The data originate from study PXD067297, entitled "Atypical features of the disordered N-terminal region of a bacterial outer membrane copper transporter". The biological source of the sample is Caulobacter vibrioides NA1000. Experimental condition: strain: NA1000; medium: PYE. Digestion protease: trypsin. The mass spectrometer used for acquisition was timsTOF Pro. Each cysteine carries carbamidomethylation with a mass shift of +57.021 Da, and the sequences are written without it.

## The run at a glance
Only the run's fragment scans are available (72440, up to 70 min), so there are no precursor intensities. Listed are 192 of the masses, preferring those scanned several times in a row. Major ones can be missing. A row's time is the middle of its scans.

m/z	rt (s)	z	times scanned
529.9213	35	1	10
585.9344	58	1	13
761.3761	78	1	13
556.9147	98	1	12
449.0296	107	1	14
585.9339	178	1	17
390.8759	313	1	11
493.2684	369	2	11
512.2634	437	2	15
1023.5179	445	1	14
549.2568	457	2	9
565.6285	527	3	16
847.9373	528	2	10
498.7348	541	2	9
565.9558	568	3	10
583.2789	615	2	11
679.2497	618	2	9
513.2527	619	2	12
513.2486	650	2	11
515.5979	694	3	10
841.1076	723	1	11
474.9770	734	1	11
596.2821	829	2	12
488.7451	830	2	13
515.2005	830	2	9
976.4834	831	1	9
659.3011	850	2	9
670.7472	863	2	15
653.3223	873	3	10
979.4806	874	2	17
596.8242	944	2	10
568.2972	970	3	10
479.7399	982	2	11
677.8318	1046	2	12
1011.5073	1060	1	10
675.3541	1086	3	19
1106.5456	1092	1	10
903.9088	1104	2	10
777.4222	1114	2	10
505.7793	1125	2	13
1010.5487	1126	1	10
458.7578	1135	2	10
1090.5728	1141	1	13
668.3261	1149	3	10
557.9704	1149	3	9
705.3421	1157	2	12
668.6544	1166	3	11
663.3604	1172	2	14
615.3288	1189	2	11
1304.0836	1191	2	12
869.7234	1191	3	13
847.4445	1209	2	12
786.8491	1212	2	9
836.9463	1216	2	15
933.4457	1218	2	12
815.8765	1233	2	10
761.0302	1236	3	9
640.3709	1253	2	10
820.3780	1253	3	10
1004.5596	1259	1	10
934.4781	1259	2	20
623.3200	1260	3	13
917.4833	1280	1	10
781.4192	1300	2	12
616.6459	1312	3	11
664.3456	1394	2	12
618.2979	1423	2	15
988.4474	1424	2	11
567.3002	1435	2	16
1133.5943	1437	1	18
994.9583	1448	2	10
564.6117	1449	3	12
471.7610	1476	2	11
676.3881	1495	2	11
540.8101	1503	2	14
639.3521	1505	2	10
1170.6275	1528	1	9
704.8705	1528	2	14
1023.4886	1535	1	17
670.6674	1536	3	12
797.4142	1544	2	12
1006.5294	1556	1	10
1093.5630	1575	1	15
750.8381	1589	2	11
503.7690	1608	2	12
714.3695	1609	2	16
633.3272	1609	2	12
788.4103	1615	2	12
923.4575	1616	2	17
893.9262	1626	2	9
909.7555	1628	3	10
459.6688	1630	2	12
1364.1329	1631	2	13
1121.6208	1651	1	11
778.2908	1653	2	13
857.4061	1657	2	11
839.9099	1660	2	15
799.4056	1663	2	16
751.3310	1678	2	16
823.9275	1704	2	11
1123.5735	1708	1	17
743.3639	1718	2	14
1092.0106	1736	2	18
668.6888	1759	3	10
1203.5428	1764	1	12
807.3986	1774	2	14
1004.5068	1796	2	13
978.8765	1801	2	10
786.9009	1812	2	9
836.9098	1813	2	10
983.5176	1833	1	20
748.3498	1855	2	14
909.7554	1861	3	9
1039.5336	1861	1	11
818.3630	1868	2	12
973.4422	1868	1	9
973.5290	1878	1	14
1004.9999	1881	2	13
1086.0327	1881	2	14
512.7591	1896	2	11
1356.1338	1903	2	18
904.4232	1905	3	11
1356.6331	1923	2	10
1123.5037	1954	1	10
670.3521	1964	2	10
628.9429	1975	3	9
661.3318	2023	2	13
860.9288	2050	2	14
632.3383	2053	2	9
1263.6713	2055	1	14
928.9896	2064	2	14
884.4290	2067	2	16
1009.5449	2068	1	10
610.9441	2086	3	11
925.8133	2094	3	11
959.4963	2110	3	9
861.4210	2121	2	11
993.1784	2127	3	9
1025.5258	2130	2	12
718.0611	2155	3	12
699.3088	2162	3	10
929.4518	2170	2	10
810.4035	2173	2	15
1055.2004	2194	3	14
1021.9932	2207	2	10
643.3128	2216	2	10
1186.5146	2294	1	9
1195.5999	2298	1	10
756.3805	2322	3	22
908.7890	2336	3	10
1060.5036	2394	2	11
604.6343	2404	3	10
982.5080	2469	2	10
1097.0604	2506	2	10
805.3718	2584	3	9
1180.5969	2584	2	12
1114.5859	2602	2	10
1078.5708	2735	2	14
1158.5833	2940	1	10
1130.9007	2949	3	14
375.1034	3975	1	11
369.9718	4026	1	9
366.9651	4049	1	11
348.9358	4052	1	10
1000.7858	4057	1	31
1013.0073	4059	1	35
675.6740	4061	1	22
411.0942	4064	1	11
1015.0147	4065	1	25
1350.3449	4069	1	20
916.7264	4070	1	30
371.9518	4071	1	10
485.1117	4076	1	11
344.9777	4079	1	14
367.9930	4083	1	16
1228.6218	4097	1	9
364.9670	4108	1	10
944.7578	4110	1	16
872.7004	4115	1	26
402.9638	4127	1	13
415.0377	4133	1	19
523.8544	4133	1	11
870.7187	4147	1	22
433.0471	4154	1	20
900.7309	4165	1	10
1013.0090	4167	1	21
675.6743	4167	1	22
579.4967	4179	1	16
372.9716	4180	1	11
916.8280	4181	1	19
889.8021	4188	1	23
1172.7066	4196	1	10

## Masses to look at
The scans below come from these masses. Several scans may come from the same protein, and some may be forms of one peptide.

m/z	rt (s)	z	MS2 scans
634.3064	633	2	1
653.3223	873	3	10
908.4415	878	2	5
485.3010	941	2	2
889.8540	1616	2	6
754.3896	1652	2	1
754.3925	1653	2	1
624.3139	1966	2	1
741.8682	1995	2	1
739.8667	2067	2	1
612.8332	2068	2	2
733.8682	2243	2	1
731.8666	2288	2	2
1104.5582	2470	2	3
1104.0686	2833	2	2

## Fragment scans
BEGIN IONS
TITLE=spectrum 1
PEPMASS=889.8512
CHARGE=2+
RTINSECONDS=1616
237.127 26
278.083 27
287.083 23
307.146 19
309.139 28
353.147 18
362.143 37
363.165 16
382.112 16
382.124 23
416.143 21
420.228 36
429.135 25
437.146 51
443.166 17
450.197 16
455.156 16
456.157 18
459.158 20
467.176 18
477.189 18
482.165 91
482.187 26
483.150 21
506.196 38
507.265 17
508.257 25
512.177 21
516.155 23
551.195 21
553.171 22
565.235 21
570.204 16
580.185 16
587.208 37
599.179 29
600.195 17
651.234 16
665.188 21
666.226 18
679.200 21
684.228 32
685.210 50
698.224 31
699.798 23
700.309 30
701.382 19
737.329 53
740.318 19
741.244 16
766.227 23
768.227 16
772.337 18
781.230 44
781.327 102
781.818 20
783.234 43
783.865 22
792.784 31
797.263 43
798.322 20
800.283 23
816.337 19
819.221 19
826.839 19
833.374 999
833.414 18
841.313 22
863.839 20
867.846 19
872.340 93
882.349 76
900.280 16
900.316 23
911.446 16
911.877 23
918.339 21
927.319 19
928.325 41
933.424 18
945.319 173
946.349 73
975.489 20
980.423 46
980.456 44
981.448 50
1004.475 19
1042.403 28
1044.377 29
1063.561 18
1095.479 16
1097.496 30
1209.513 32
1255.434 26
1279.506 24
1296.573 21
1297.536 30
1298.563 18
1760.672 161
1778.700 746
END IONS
Rank 1: GCYTSDN(+0.98)FPNDSLCK
Probability correct: 98%
Alternative assignments: -
Ion assignments:
ion	m/z
y2 +CK	307.146
y3 +L	420.228
y4 +S	507.265
y7 +PND	833.374
y8 +F	980.456
y9 +N(+0.98)	1095.479
y11 +SD	1297.536
y12^2 +T	699.798
y13^2 +Y	781.327
b4	482.165
b6 +SD	684.228
y11-18	1279.506
b5-18	551.195
b6-18	666.226
b8-18	928.325
b11-17	1255.434
parent	1778.700
int YTSD	467.176
int CYTS	512.177

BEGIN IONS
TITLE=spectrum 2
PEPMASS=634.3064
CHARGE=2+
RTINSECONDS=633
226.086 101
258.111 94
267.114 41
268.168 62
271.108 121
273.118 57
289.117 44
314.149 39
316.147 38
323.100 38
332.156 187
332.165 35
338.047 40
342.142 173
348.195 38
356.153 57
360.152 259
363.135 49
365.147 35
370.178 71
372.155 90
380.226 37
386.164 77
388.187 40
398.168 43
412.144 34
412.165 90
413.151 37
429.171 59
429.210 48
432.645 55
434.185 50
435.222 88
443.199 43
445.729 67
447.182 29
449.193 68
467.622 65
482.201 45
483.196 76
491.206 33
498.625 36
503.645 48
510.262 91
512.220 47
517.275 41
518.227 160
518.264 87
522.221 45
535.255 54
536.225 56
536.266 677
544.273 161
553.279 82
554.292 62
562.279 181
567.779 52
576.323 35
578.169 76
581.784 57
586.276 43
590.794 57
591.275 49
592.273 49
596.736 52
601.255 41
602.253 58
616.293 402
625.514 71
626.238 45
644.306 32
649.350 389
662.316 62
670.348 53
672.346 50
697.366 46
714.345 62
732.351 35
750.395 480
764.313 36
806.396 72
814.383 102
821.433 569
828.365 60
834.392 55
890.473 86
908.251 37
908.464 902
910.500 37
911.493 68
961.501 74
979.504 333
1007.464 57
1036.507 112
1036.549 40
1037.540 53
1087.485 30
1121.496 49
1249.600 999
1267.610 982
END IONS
Rank 1: SGSGASATITSSGGK
Probability correct: 99%
Alternative assignments: -
Ion assignments:
ion	m/z
y5	435.222
y6 +T	536.266
y7 +I	649.350
y8 +T	750.395
y9 +A	821.433
y10 +S	908.464
y11 +A	979.504
y13^2 +SG	562.279
y14^2 +G	590.794
b4	289.117
b5 +A	360.152
b6 +S	447.182
b7 +A	518.227
b9 +TI	732.351
b12 +TSS	1007.464
b14 +GG	1121.496
y6-18	518.264
y10-18^2	445.729
y11-18	961.501
y12-17^2	510.262
y13-18^2	553.279
y14-18^2	581.784
b4-18	271.108
b5-18	342.142
b6-18	429.171
b8-18	601.255
b9-18	714.345
a5	332.156
parent	1267.610
int GSGA	273.118

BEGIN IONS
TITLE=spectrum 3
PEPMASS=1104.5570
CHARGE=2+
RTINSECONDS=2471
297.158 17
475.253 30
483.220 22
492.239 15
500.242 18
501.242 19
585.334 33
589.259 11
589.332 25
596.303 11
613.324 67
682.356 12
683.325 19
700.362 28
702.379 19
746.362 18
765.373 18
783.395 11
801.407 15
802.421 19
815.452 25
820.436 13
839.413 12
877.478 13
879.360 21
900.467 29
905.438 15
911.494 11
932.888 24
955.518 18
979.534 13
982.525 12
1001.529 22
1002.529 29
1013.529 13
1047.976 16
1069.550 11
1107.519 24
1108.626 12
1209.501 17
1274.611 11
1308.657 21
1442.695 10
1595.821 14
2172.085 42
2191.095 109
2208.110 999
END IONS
Rank 1: NASNLISTVTN(+0.98)NYINIAEQK
Probability correct: 50%
Alternative assignments: NASNLISTVTNN(+0.98)YINIAEQK (45%)
Ion assignments for the first candidate:
ion	m/z
y4	475.253
y6 +NI	702.379
y7 +I	815.452
y11	1308.657
y14 +STV	1595.821
y16^2 +LI	911.494
b5	500.242
b6 +I	613.324
b7 +S	700.362
b8 +T	801.407
b9 +V	900.467
b10 +T	1001.529
y13-17^2	746.362
b5-17	483.220
b6-17	596.303
b7-18	682.356
b7-17	683.325
b8-18	783.395
a6	585.334
parent	2208.110

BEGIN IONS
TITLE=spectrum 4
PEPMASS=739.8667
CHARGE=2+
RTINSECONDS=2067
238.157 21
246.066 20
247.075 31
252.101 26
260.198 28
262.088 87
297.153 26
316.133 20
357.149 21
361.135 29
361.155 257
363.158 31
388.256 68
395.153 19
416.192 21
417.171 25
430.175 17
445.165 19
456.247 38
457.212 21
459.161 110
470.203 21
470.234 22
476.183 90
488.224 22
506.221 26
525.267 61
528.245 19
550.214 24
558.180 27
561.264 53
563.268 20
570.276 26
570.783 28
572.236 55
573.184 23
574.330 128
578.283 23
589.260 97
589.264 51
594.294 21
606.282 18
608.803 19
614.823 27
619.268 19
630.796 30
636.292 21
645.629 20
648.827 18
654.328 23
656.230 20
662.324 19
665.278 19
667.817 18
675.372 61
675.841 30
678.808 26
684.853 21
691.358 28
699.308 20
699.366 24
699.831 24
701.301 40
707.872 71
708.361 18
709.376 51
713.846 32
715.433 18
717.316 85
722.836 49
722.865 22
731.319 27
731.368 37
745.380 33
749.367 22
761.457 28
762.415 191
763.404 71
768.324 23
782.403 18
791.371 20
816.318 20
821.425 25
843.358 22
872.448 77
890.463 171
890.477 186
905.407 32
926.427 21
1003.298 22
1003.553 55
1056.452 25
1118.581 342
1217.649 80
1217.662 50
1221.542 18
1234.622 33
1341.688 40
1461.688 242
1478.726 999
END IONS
Rank 1: M(+15.99)NVDLQSTWQLK
Probability correct: 99%
Alternative assignments: -
Ion assignments:
ion	m/z
y2 +LK	260.198
y3 +Q	388.256
y4 +W	574.330
y5 +T	675.372
y6 +S	762.415
y7 +Q	890.477
y8 +L	1003.553
y9 +D	1118.581
y10 +V	1217.649
b2 +M(+15.99)N	262.088
b3 +V	361.155
b4 +D	476.183
b5 +L	589.264
b6 +Q	717.316
b8 +ST	905.407
y6-17	745.380
y7-18	872.448
b4-17	459.161
b5-64	525.267
b5-17	572.236
b6-18	699.308
parent-64^2	707.872
parent-17^2	731.368
parent	1478.726
int TWQ	416.192
int VDLQ	456.247

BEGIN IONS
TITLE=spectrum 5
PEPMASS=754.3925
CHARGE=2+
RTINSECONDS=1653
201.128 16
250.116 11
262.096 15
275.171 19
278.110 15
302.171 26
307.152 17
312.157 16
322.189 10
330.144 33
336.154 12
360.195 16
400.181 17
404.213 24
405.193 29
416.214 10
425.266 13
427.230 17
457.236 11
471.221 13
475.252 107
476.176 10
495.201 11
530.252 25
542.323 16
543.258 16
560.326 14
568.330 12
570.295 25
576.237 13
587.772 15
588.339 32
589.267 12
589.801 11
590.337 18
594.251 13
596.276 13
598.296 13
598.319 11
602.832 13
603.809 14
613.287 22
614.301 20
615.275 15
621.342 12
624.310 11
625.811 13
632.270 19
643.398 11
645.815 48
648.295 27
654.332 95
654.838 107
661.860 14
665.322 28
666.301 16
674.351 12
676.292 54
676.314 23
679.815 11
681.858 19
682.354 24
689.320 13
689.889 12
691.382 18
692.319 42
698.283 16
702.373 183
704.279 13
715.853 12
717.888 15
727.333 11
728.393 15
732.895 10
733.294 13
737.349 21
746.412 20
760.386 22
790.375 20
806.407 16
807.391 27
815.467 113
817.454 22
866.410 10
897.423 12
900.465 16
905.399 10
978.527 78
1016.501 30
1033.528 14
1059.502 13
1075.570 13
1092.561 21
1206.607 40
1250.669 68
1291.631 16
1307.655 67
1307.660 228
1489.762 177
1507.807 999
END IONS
Rank 1: TVTNNYINIAEQK
Probability correct: 99%
Alternative assignments: -
Ion assignments:
ion	m/z
y2 +QK	275.171
y3 +E	404.213
y4 +A	475.252
y5 +I	588.339
y6 +N	702.373
y7 +I	815.467
y8 +Y	978.527
y9 +N	1092.561
y10 +N	1206.607
y10^2	603.809
y11 +T	1307.660
y11^2	654.332
b3 +TVT	302.171
b4 +N	416.214
b5 +N	530.252
b7 +YI	806.407
b9 +NI	1033.528
y4-18	457.236
y11-17^2	645.815
b6-17	676.292
b9-17	1016.501
y11^2 13C	654.838

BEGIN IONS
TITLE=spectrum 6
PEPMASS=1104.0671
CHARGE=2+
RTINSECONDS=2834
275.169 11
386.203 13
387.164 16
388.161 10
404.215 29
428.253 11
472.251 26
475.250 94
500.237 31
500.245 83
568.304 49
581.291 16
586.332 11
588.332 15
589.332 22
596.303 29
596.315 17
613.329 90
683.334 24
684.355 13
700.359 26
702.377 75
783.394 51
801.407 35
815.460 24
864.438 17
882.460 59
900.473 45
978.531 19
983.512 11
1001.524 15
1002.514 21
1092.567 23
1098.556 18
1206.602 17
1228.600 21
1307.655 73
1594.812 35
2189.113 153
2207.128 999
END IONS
Against scan 5, the neutral mass is about 699.35 Da heavier. The peaks in common include that scan's y4, y5, y6, y7, y8, y9, y10 and y11. Moved by the same mass: scan 5's b3 to 1001.524 (b10 here).
Rank 1: NASNLISTVTNNYINIAEQK
Probability correct: 99%
Alternative assignments: -
Ion assignments:
ion	m/z
y2 +QK	275.169
y3 +E	404.215
y4 +A	475.250
y5 +I	588.332
y6 +N	702.377
y7 +I	815.460
y8 +Y	978.531
y9 +N	1092.567
y10 +N	1206.602
y11 +T	1307.655
y14 +STV	1594.812
b4	387.164
b5 +L	500.245
b6 +I	613.329
b7 +S	700.359
b8 +T	801.407
b9 +V	900.473
b10 +T	1001.524
y3-18	386.203
y18-18^2	1002.514
b6-17	596.303
b7-17	683.334
b8-18	783.394
b9-18	882.460
b10-18	983.512
a5	472.251
parent	2207.128
int SNLI	428.253

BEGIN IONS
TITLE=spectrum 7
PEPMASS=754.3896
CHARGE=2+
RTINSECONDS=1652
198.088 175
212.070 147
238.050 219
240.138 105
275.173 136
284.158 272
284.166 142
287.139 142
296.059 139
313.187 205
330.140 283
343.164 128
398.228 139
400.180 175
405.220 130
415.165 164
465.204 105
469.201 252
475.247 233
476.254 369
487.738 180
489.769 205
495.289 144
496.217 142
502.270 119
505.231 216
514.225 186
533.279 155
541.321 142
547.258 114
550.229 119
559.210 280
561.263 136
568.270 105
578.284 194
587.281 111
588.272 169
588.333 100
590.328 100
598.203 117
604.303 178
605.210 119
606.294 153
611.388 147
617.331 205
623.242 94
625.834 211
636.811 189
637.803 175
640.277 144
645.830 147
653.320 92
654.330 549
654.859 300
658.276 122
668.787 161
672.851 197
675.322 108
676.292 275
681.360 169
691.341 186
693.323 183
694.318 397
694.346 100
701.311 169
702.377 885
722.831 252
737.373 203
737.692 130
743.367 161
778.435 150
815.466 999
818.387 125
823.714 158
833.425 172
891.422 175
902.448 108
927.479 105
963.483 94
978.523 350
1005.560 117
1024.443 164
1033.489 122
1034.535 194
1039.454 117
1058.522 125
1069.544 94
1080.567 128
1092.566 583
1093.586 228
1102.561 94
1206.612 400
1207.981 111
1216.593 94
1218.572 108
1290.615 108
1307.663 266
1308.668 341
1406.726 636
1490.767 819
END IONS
The same precursor as scan 5 and at about the same time. Shared peaks include that scan's y5, y6, y7, y8, y9, y10, y11 and y11^2.
Rank 1: TVTNNYINIAEQK
Probability correct: 99%
Alternative assignments: -
Ion assignments:
ion	m/z
y2 +QK	275.173
y4 +AE	475.247
y5 +I	588.333
y6 +N	702.377
y7 +I	815.466
y8 +Y	978.523
y8^2	489.769
y9 +N	1092.566
y10 +N	1206.612
y11 +T	1307.663
y11^2	654.330
y12 +V	1406.726
b6	693.323
y11-17	1290.615
y11-17^2	645.830
b3-18	284.158
b6-18	675.322
b6-17	676.292
b8-18	902.448
b11-17	1216.593
int TNN	330.140
y11 13C	1308.668

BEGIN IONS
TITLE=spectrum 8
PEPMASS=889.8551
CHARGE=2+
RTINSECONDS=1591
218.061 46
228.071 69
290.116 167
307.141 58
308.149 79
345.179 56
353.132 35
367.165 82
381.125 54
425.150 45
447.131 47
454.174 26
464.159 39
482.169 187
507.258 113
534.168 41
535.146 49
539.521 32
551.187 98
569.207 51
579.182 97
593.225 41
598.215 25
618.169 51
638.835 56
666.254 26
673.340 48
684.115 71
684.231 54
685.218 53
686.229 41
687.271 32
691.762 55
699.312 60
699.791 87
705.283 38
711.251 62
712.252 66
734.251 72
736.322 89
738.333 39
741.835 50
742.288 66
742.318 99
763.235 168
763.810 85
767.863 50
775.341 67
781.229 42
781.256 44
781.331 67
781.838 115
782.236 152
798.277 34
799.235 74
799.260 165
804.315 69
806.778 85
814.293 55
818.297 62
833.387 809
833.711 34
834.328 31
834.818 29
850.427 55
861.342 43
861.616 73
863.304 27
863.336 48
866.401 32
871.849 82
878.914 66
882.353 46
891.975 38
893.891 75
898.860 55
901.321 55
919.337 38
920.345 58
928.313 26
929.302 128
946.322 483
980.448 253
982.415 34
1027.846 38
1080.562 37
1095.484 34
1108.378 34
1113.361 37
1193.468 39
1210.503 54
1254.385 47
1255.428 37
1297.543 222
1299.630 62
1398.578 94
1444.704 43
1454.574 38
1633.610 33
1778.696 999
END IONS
The same precursor as scan 1 and at about the same time. The peaks in common include scan 1's y2, y4, y7, y8, y9, y11, y12^2 and y13^2.
Rank 1: GCYTSDN(+0.98)FPNDSLCK
Probability correct: 98%
Alternative assignments: -
Ion assignments:
ion	m/z
y2 +CK	307.141
y4 +SL	507.258
y6 +ND	736.322
y7 +P	833.387
y8 +F	980.448
y9 +N(+0.98)	1095.484
y10 +D	1210.503
y11 +S	1297.543
y12 +T	1398.578
y12^2	699.791
y13^2 +Y	781.331
y14^2 +C	861.342
b2 +GC	218.061
b3 +Y	381.125
b4 +T	482.169
b5 +S	569.207
b6 +D	684.231
b7 +N(+0.98)	799.260
b8 +F	946.322
y2-17	290.116
y10-17	1193.468
b4-18	464.159
b5-18	551.187
b7-18	781.256
b7-17	782.236
b8-18	928.313
b8-17	929.302
b11-17	1255.428
b13-18	1454.574
a3	353.132
a4	454.174
parent	1778.696
int CYT	425.150
y13^2 13C	781.838

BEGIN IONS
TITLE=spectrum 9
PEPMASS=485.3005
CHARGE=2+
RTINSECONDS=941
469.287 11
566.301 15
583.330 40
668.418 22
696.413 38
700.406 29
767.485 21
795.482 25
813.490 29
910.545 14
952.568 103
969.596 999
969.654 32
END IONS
Rank 1: RLGAANIVR
Probability correct: 90%
Alternative assignments: -
Ion assignments:
ion	m/z
y7	700.406
y8 +L	813.490
b5	469.287
b6 +N	583.330
b7 +I	696.413
b8 +V	795.482
b6-17	566.301
a7	668.418
a8	767.485
parent	969.596

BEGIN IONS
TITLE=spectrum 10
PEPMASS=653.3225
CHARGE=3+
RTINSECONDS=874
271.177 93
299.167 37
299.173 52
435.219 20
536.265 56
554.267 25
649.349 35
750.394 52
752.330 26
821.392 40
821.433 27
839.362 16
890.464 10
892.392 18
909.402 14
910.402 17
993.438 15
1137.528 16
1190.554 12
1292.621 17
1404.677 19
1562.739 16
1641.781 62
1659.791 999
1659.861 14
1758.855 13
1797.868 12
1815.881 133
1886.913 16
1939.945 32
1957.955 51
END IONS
Compared with scan 2, this peptide measures about 690.35 Da heavier. Shared peaks include that scan's y5, y6, y7, y8 and y9. Shifted by that mass: that scan's b6 to 1137.528 (b14 here).
Rank 1: AAGVPGTHSGSGASATITSSGGK
Probability correct: 65%
Alternative assignments: AAGVPGTHSGAGSSATITSSGGK (35%)
Ion assignments for the first candidate:
ion	m/z
y5	435.219
y6 +T	536.265
y7 +I	649.349
y8 +T	750.394
y9 +A	821.433
y16	1404.677
y18 +GT	1562.739
y19 +P	1659.791
y20 +V	1758.855
y21 +G	1815.881
y22 +A	1886.913
b4	299.173
b14	1137.528
y10-18	890.464
y19-18	1641.781
y19-18^2	821.392
y21-18	1797.868
b15-18	1190.554
a4	271.177
parent	1957.955

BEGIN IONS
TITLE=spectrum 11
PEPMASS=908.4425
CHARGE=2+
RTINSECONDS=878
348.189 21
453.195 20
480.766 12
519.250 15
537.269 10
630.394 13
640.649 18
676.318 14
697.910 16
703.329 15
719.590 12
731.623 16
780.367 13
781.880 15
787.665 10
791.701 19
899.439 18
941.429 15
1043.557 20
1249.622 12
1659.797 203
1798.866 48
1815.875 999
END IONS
Rank 1: GVPGTHSGSGASATITSSGGK
Probability correct: 60%
Alternative assignments: something else (40%)
Ion assignments:
ion	m/z
y4	348.189
y18^2	781.880
y19 +P	1659.797
b9	780.367
y6-17	519.250
y15-18	1249.622
parent-18^2	899.439
parent	1815.875

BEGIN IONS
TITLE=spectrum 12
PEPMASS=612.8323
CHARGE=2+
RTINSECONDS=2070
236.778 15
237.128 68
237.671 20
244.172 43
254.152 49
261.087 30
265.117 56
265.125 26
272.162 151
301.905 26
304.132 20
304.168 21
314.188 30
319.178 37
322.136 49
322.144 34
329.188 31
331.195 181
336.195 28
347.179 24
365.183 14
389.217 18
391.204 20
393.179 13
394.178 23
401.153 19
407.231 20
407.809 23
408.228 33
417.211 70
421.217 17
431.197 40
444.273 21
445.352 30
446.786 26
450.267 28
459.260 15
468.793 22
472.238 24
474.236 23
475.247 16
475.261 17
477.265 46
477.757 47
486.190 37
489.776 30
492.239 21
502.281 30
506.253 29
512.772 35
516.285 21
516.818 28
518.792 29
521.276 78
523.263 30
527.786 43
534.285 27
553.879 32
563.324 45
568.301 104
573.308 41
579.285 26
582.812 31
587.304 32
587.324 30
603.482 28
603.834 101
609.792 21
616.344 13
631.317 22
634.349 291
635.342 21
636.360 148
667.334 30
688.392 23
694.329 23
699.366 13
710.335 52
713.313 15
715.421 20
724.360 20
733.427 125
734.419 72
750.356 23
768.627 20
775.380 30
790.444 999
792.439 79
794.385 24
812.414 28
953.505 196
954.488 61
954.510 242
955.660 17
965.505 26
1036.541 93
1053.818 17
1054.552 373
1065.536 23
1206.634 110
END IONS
Rank 1: AVTYGVIW(+3.99)SPK
Probability correct: 90%
Alternative assignments: -
Ion assignments:
ion	m/z
y3 +SPK	331.195
y4 +W(+3.99)	521.276
y5 +I	634.349
y6 +V	733.427
y7 +G	790.444
y8 +Y	953.505
y8^2	477.265
y9 +T	1054.552
y9^2	527.786
b3 +AVT	272.162
b5 +YG	492.239
y5-18	616.344
y6-18	715.421
y9-18	1036.541
y10-18^2	568.301
b3-18	254.152
b4-18	417.211
b5-18	474.236
b6-18	573.308
parent-18^2	603.834
int TY	265.117
int IW(+3.99)	304.168

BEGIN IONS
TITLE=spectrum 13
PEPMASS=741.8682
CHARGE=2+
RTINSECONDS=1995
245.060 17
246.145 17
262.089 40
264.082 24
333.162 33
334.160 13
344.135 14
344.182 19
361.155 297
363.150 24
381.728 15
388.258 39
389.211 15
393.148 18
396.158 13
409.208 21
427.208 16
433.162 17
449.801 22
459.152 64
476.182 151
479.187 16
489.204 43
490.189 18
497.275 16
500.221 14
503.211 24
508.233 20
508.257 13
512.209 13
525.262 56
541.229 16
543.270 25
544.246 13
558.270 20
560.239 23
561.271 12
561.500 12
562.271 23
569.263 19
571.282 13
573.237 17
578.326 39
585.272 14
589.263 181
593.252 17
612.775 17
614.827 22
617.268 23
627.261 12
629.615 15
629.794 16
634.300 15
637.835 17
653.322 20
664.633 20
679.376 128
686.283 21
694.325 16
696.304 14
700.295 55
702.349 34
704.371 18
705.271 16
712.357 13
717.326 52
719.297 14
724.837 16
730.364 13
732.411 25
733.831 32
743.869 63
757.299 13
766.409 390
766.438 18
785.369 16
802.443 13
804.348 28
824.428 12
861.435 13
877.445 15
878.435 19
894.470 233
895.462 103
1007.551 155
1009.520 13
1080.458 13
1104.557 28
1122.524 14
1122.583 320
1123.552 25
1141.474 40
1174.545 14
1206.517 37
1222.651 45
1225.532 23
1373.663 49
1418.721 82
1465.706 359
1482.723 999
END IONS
Against scan 4, this peptide measures about 4.00 Da heavier. The peaks in common include that scan's b2, b3, b4, b5, b6 and y3. Shifted by that mass: scan 4's y4 to 578.326, y5 to 679.376, y6 to 766.409, y7 to 894.470, y8 to 1007.551.
Rank 1: M(+15.99)NVDLQSTW(+3.99)QLK
Probability correct: 90%
Alternative assignments: -
Ion assignments:
ion	m/z
y3 +QLK	388.258
y4 +W(+3.99)	578.326
y5 +T	679.376
y6 +S	766.409
y7 +Q	894.470
y8 +L	1007.551
y9 +D	1122.583
b2 +M(+15.99)N	262.089
b3 +V	361.155
b4 +D	476.182
b5 +L	589.263
b6 +Q	717.326
b7 +S	804.348
y7-17	877.445
y9-18	1104.557
b2-17	245.060
b4-17	459.152
b6-64	653.322
b6-17	700.295
b10-17	1206.517
a3	333.162
a5	561.271
parent	1482.723

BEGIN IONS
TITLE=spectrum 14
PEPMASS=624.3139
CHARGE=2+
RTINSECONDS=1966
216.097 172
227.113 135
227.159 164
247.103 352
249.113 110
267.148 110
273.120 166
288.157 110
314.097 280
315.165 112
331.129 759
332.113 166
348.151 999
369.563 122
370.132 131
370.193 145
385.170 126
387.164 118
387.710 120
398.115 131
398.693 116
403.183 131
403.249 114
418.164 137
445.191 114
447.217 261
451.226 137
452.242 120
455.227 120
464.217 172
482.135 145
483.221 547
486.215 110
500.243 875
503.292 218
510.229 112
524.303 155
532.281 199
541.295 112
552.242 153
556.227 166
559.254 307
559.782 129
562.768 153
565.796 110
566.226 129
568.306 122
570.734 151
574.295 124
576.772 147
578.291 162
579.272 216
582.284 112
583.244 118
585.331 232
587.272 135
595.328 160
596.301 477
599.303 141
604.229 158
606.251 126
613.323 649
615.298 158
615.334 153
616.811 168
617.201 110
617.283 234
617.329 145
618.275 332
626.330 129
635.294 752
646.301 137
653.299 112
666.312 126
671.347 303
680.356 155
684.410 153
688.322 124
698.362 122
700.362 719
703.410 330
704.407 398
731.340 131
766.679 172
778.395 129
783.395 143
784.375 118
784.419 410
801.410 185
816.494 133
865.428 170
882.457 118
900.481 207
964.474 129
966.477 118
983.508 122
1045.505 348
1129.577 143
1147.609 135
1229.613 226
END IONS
Compared with scan 6, this peptide measures about 959.51 Da lighter. Shared peaks include scan 6's b4, b5, b6, b7, b8 and b9. Shifted by that mass: scan 6's y10 to 247.103 (y2 here), y11 to 348.151 (y3 here), y14 to 635.294 (y6 here).
Rank 1: NASNLISTVTNN
Probability correct: 99%
Alternative assignments: -
Ion assignments:
ion	m/z
y2 +NN	247.103
y3 +T	348.151
y4 +V	447.217
y6 +ST	635.294
b3 +NAS	273.120
b4 +N	387.164
b5 +L	500.243
b6 +I	613.323
b7 +S	700.362
b8 +T	801.410
b9 +V	900.481
y3-17	331.129
y6-18	617.283
y6-17	618.275
y10-17	1045.505
b4-17	370.132
b5-17	483.221
b6-18	595.328
b6-17	596.301
b8-18	783.395
b8-17	784.375
b9-18	882.457
b10-18	983.508
a6	585.331
parent-18^2	615.298
int TN	216.097
int STV	288.157
int SNL	315.165

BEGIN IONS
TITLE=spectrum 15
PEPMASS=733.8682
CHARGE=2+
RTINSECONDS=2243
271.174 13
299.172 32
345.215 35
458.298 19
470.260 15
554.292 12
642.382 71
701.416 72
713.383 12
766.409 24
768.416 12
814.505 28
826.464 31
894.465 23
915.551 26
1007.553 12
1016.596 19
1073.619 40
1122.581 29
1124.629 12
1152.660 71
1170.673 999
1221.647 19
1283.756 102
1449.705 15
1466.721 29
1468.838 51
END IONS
Rank 1: MNVDLQSTW(+3.99)QLK
Probability correct: 35%
Alternative assignments: something else (65%)
Ion assignments:
ion	m/z
y6	766.409
y7 +Q	894.465
y8 +L	1007.553
y9 +D	1122.581
y10 +V	1221.647

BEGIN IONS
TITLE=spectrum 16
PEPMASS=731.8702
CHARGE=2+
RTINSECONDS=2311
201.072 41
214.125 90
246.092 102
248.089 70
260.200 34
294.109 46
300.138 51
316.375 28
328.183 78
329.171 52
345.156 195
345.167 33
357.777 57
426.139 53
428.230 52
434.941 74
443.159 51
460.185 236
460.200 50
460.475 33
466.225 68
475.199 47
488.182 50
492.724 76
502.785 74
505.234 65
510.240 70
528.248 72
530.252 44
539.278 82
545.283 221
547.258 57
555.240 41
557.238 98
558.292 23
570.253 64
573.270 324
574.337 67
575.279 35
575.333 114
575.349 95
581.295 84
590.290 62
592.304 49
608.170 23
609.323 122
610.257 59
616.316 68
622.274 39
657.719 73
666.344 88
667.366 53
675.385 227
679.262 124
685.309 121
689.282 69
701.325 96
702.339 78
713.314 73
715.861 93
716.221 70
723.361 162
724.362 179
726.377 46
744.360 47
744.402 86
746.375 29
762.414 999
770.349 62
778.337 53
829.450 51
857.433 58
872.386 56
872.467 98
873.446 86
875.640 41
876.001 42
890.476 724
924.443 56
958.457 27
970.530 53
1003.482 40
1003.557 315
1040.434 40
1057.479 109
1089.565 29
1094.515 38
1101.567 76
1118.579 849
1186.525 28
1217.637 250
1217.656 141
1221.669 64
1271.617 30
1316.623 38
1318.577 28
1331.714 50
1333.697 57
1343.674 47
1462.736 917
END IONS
Relative to scan 4, this peptide measures about 15.99 Da lighter. The peaks in common include scan 4's y2, y4, y5, y6, y7, y8, y9 and y10. Moved by the same mass: scan 4's b2 to 246.092, b3 to 345.156, b4 to 460.185, b5 to 573.270, b6 to 701.325.
Rank 1: MNVDLQSTWQLK
Probability correct: 99%
Alternative assignments: -
Ion assignments:
ion	m/z
y2 +LK	260.200
y4 +WQ	574.337
y5 +T	675.385
y6 +S	762.414
y7 +Q	890.476
y8 +L	1003.557
y9 +D	1118.579
y10 +V	1217.656
y10^2	609.323
y11 +N	1331.714
y11^2	666.344
b2 +MN	246.092
b3 +V	345.156
b4 +D	460.185
b5 +L	573.270
b6 +Q	701.325
b11	1316.623
y6-18	744.402
y7-18	872.467
y7-17	873.446
y9-17	1101.567
b4-17	443.159
b7-18	770.349
b8-17	872.386
b9-18	1057.479
b10-17	1186.525
parent-17^2	723.361
parent	1462.736
int WQL	428.230

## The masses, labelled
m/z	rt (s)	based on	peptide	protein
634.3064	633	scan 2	SGSGASATITSSGGK	TonB-dependent outer membrane receptor (A0A0H3C8S1)
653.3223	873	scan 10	AAGVPGTHSGSGASATITSSGGK (uncertain)	TonB-dependent outer membrane receptor (A0A0H3C8S1), if the peptide is right
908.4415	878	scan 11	GVPGTHSGSGASATITSSGGK (uncertain)	TonB-dependent outer membrane receptor (A0A0H3C8S1), if the peptide is right
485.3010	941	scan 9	RLGAANIVR	TonB-dependent outer membrane receptor (A0A0H3C8S1)
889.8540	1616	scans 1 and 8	GCYTSDN(+0.98)FPNDSLCK	TonB-dependent outer membrane receptor (A0A0H3C8S1)
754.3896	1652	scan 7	TVTNNYINIAEQK	TonB-dependent outer membrane receptor (A0A0H3C8S1)
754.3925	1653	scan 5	TVTNNYINIAEQK	TonB-dependent outer membrane receptor (A0A0H3C8S1)
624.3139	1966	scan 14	NASNLISTVTNN	TonB-dependent outer membrane receptor (A0A0H3C8S1)
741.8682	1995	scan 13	M(+15.99)NVDLQSTW(+3.99)QLK	TonB-dependent outer membrane receptor (A0A0H3C8S1)
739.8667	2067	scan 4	M(+15.99)NVDLQSTWQLK	TonB-dependent outer membrane receptor (A0A0H3C8S1)
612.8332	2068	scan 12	AVTYGVIW(+3.99)SPK	TonB-dependent outer membrane receptor (A0A0H3C8S1)
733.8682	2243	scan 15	MNVDLQSTW(+3.99)QLK (only a guess)	TonB-dependent outer membrane receptor (A0A0H3C8S1), if the peptide is right
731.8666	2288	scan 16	MNVDLQSTWQLK	TonB-dependent outer membrane receptor (A0A0H3C8S1)
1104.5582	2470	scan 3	NASNLISTVTN(+0.98)NYINIAEQK (site uncertain)	TonB-dependent outer membrane receptor (A0A0H3C8S1)
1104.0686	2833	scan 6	NASNLISTVTNNYINIAEQK	TonB-dependent outer membrane receptor (A0A0H3C8S1)

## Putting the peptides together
- Scans 1, 2, 3, 4, 5, 6, 7, 8, 9, 12, 13, 14 and 16: 8 peptides of TonB-dependent outer membrane receptor (CCNA_01155, A0A0H3C8S1). These scans cover residues 708-722, 732-742, 763-786, 791-810 and 830-841 of its 977 residues. Scans 10, 11 and 15 may belong here too.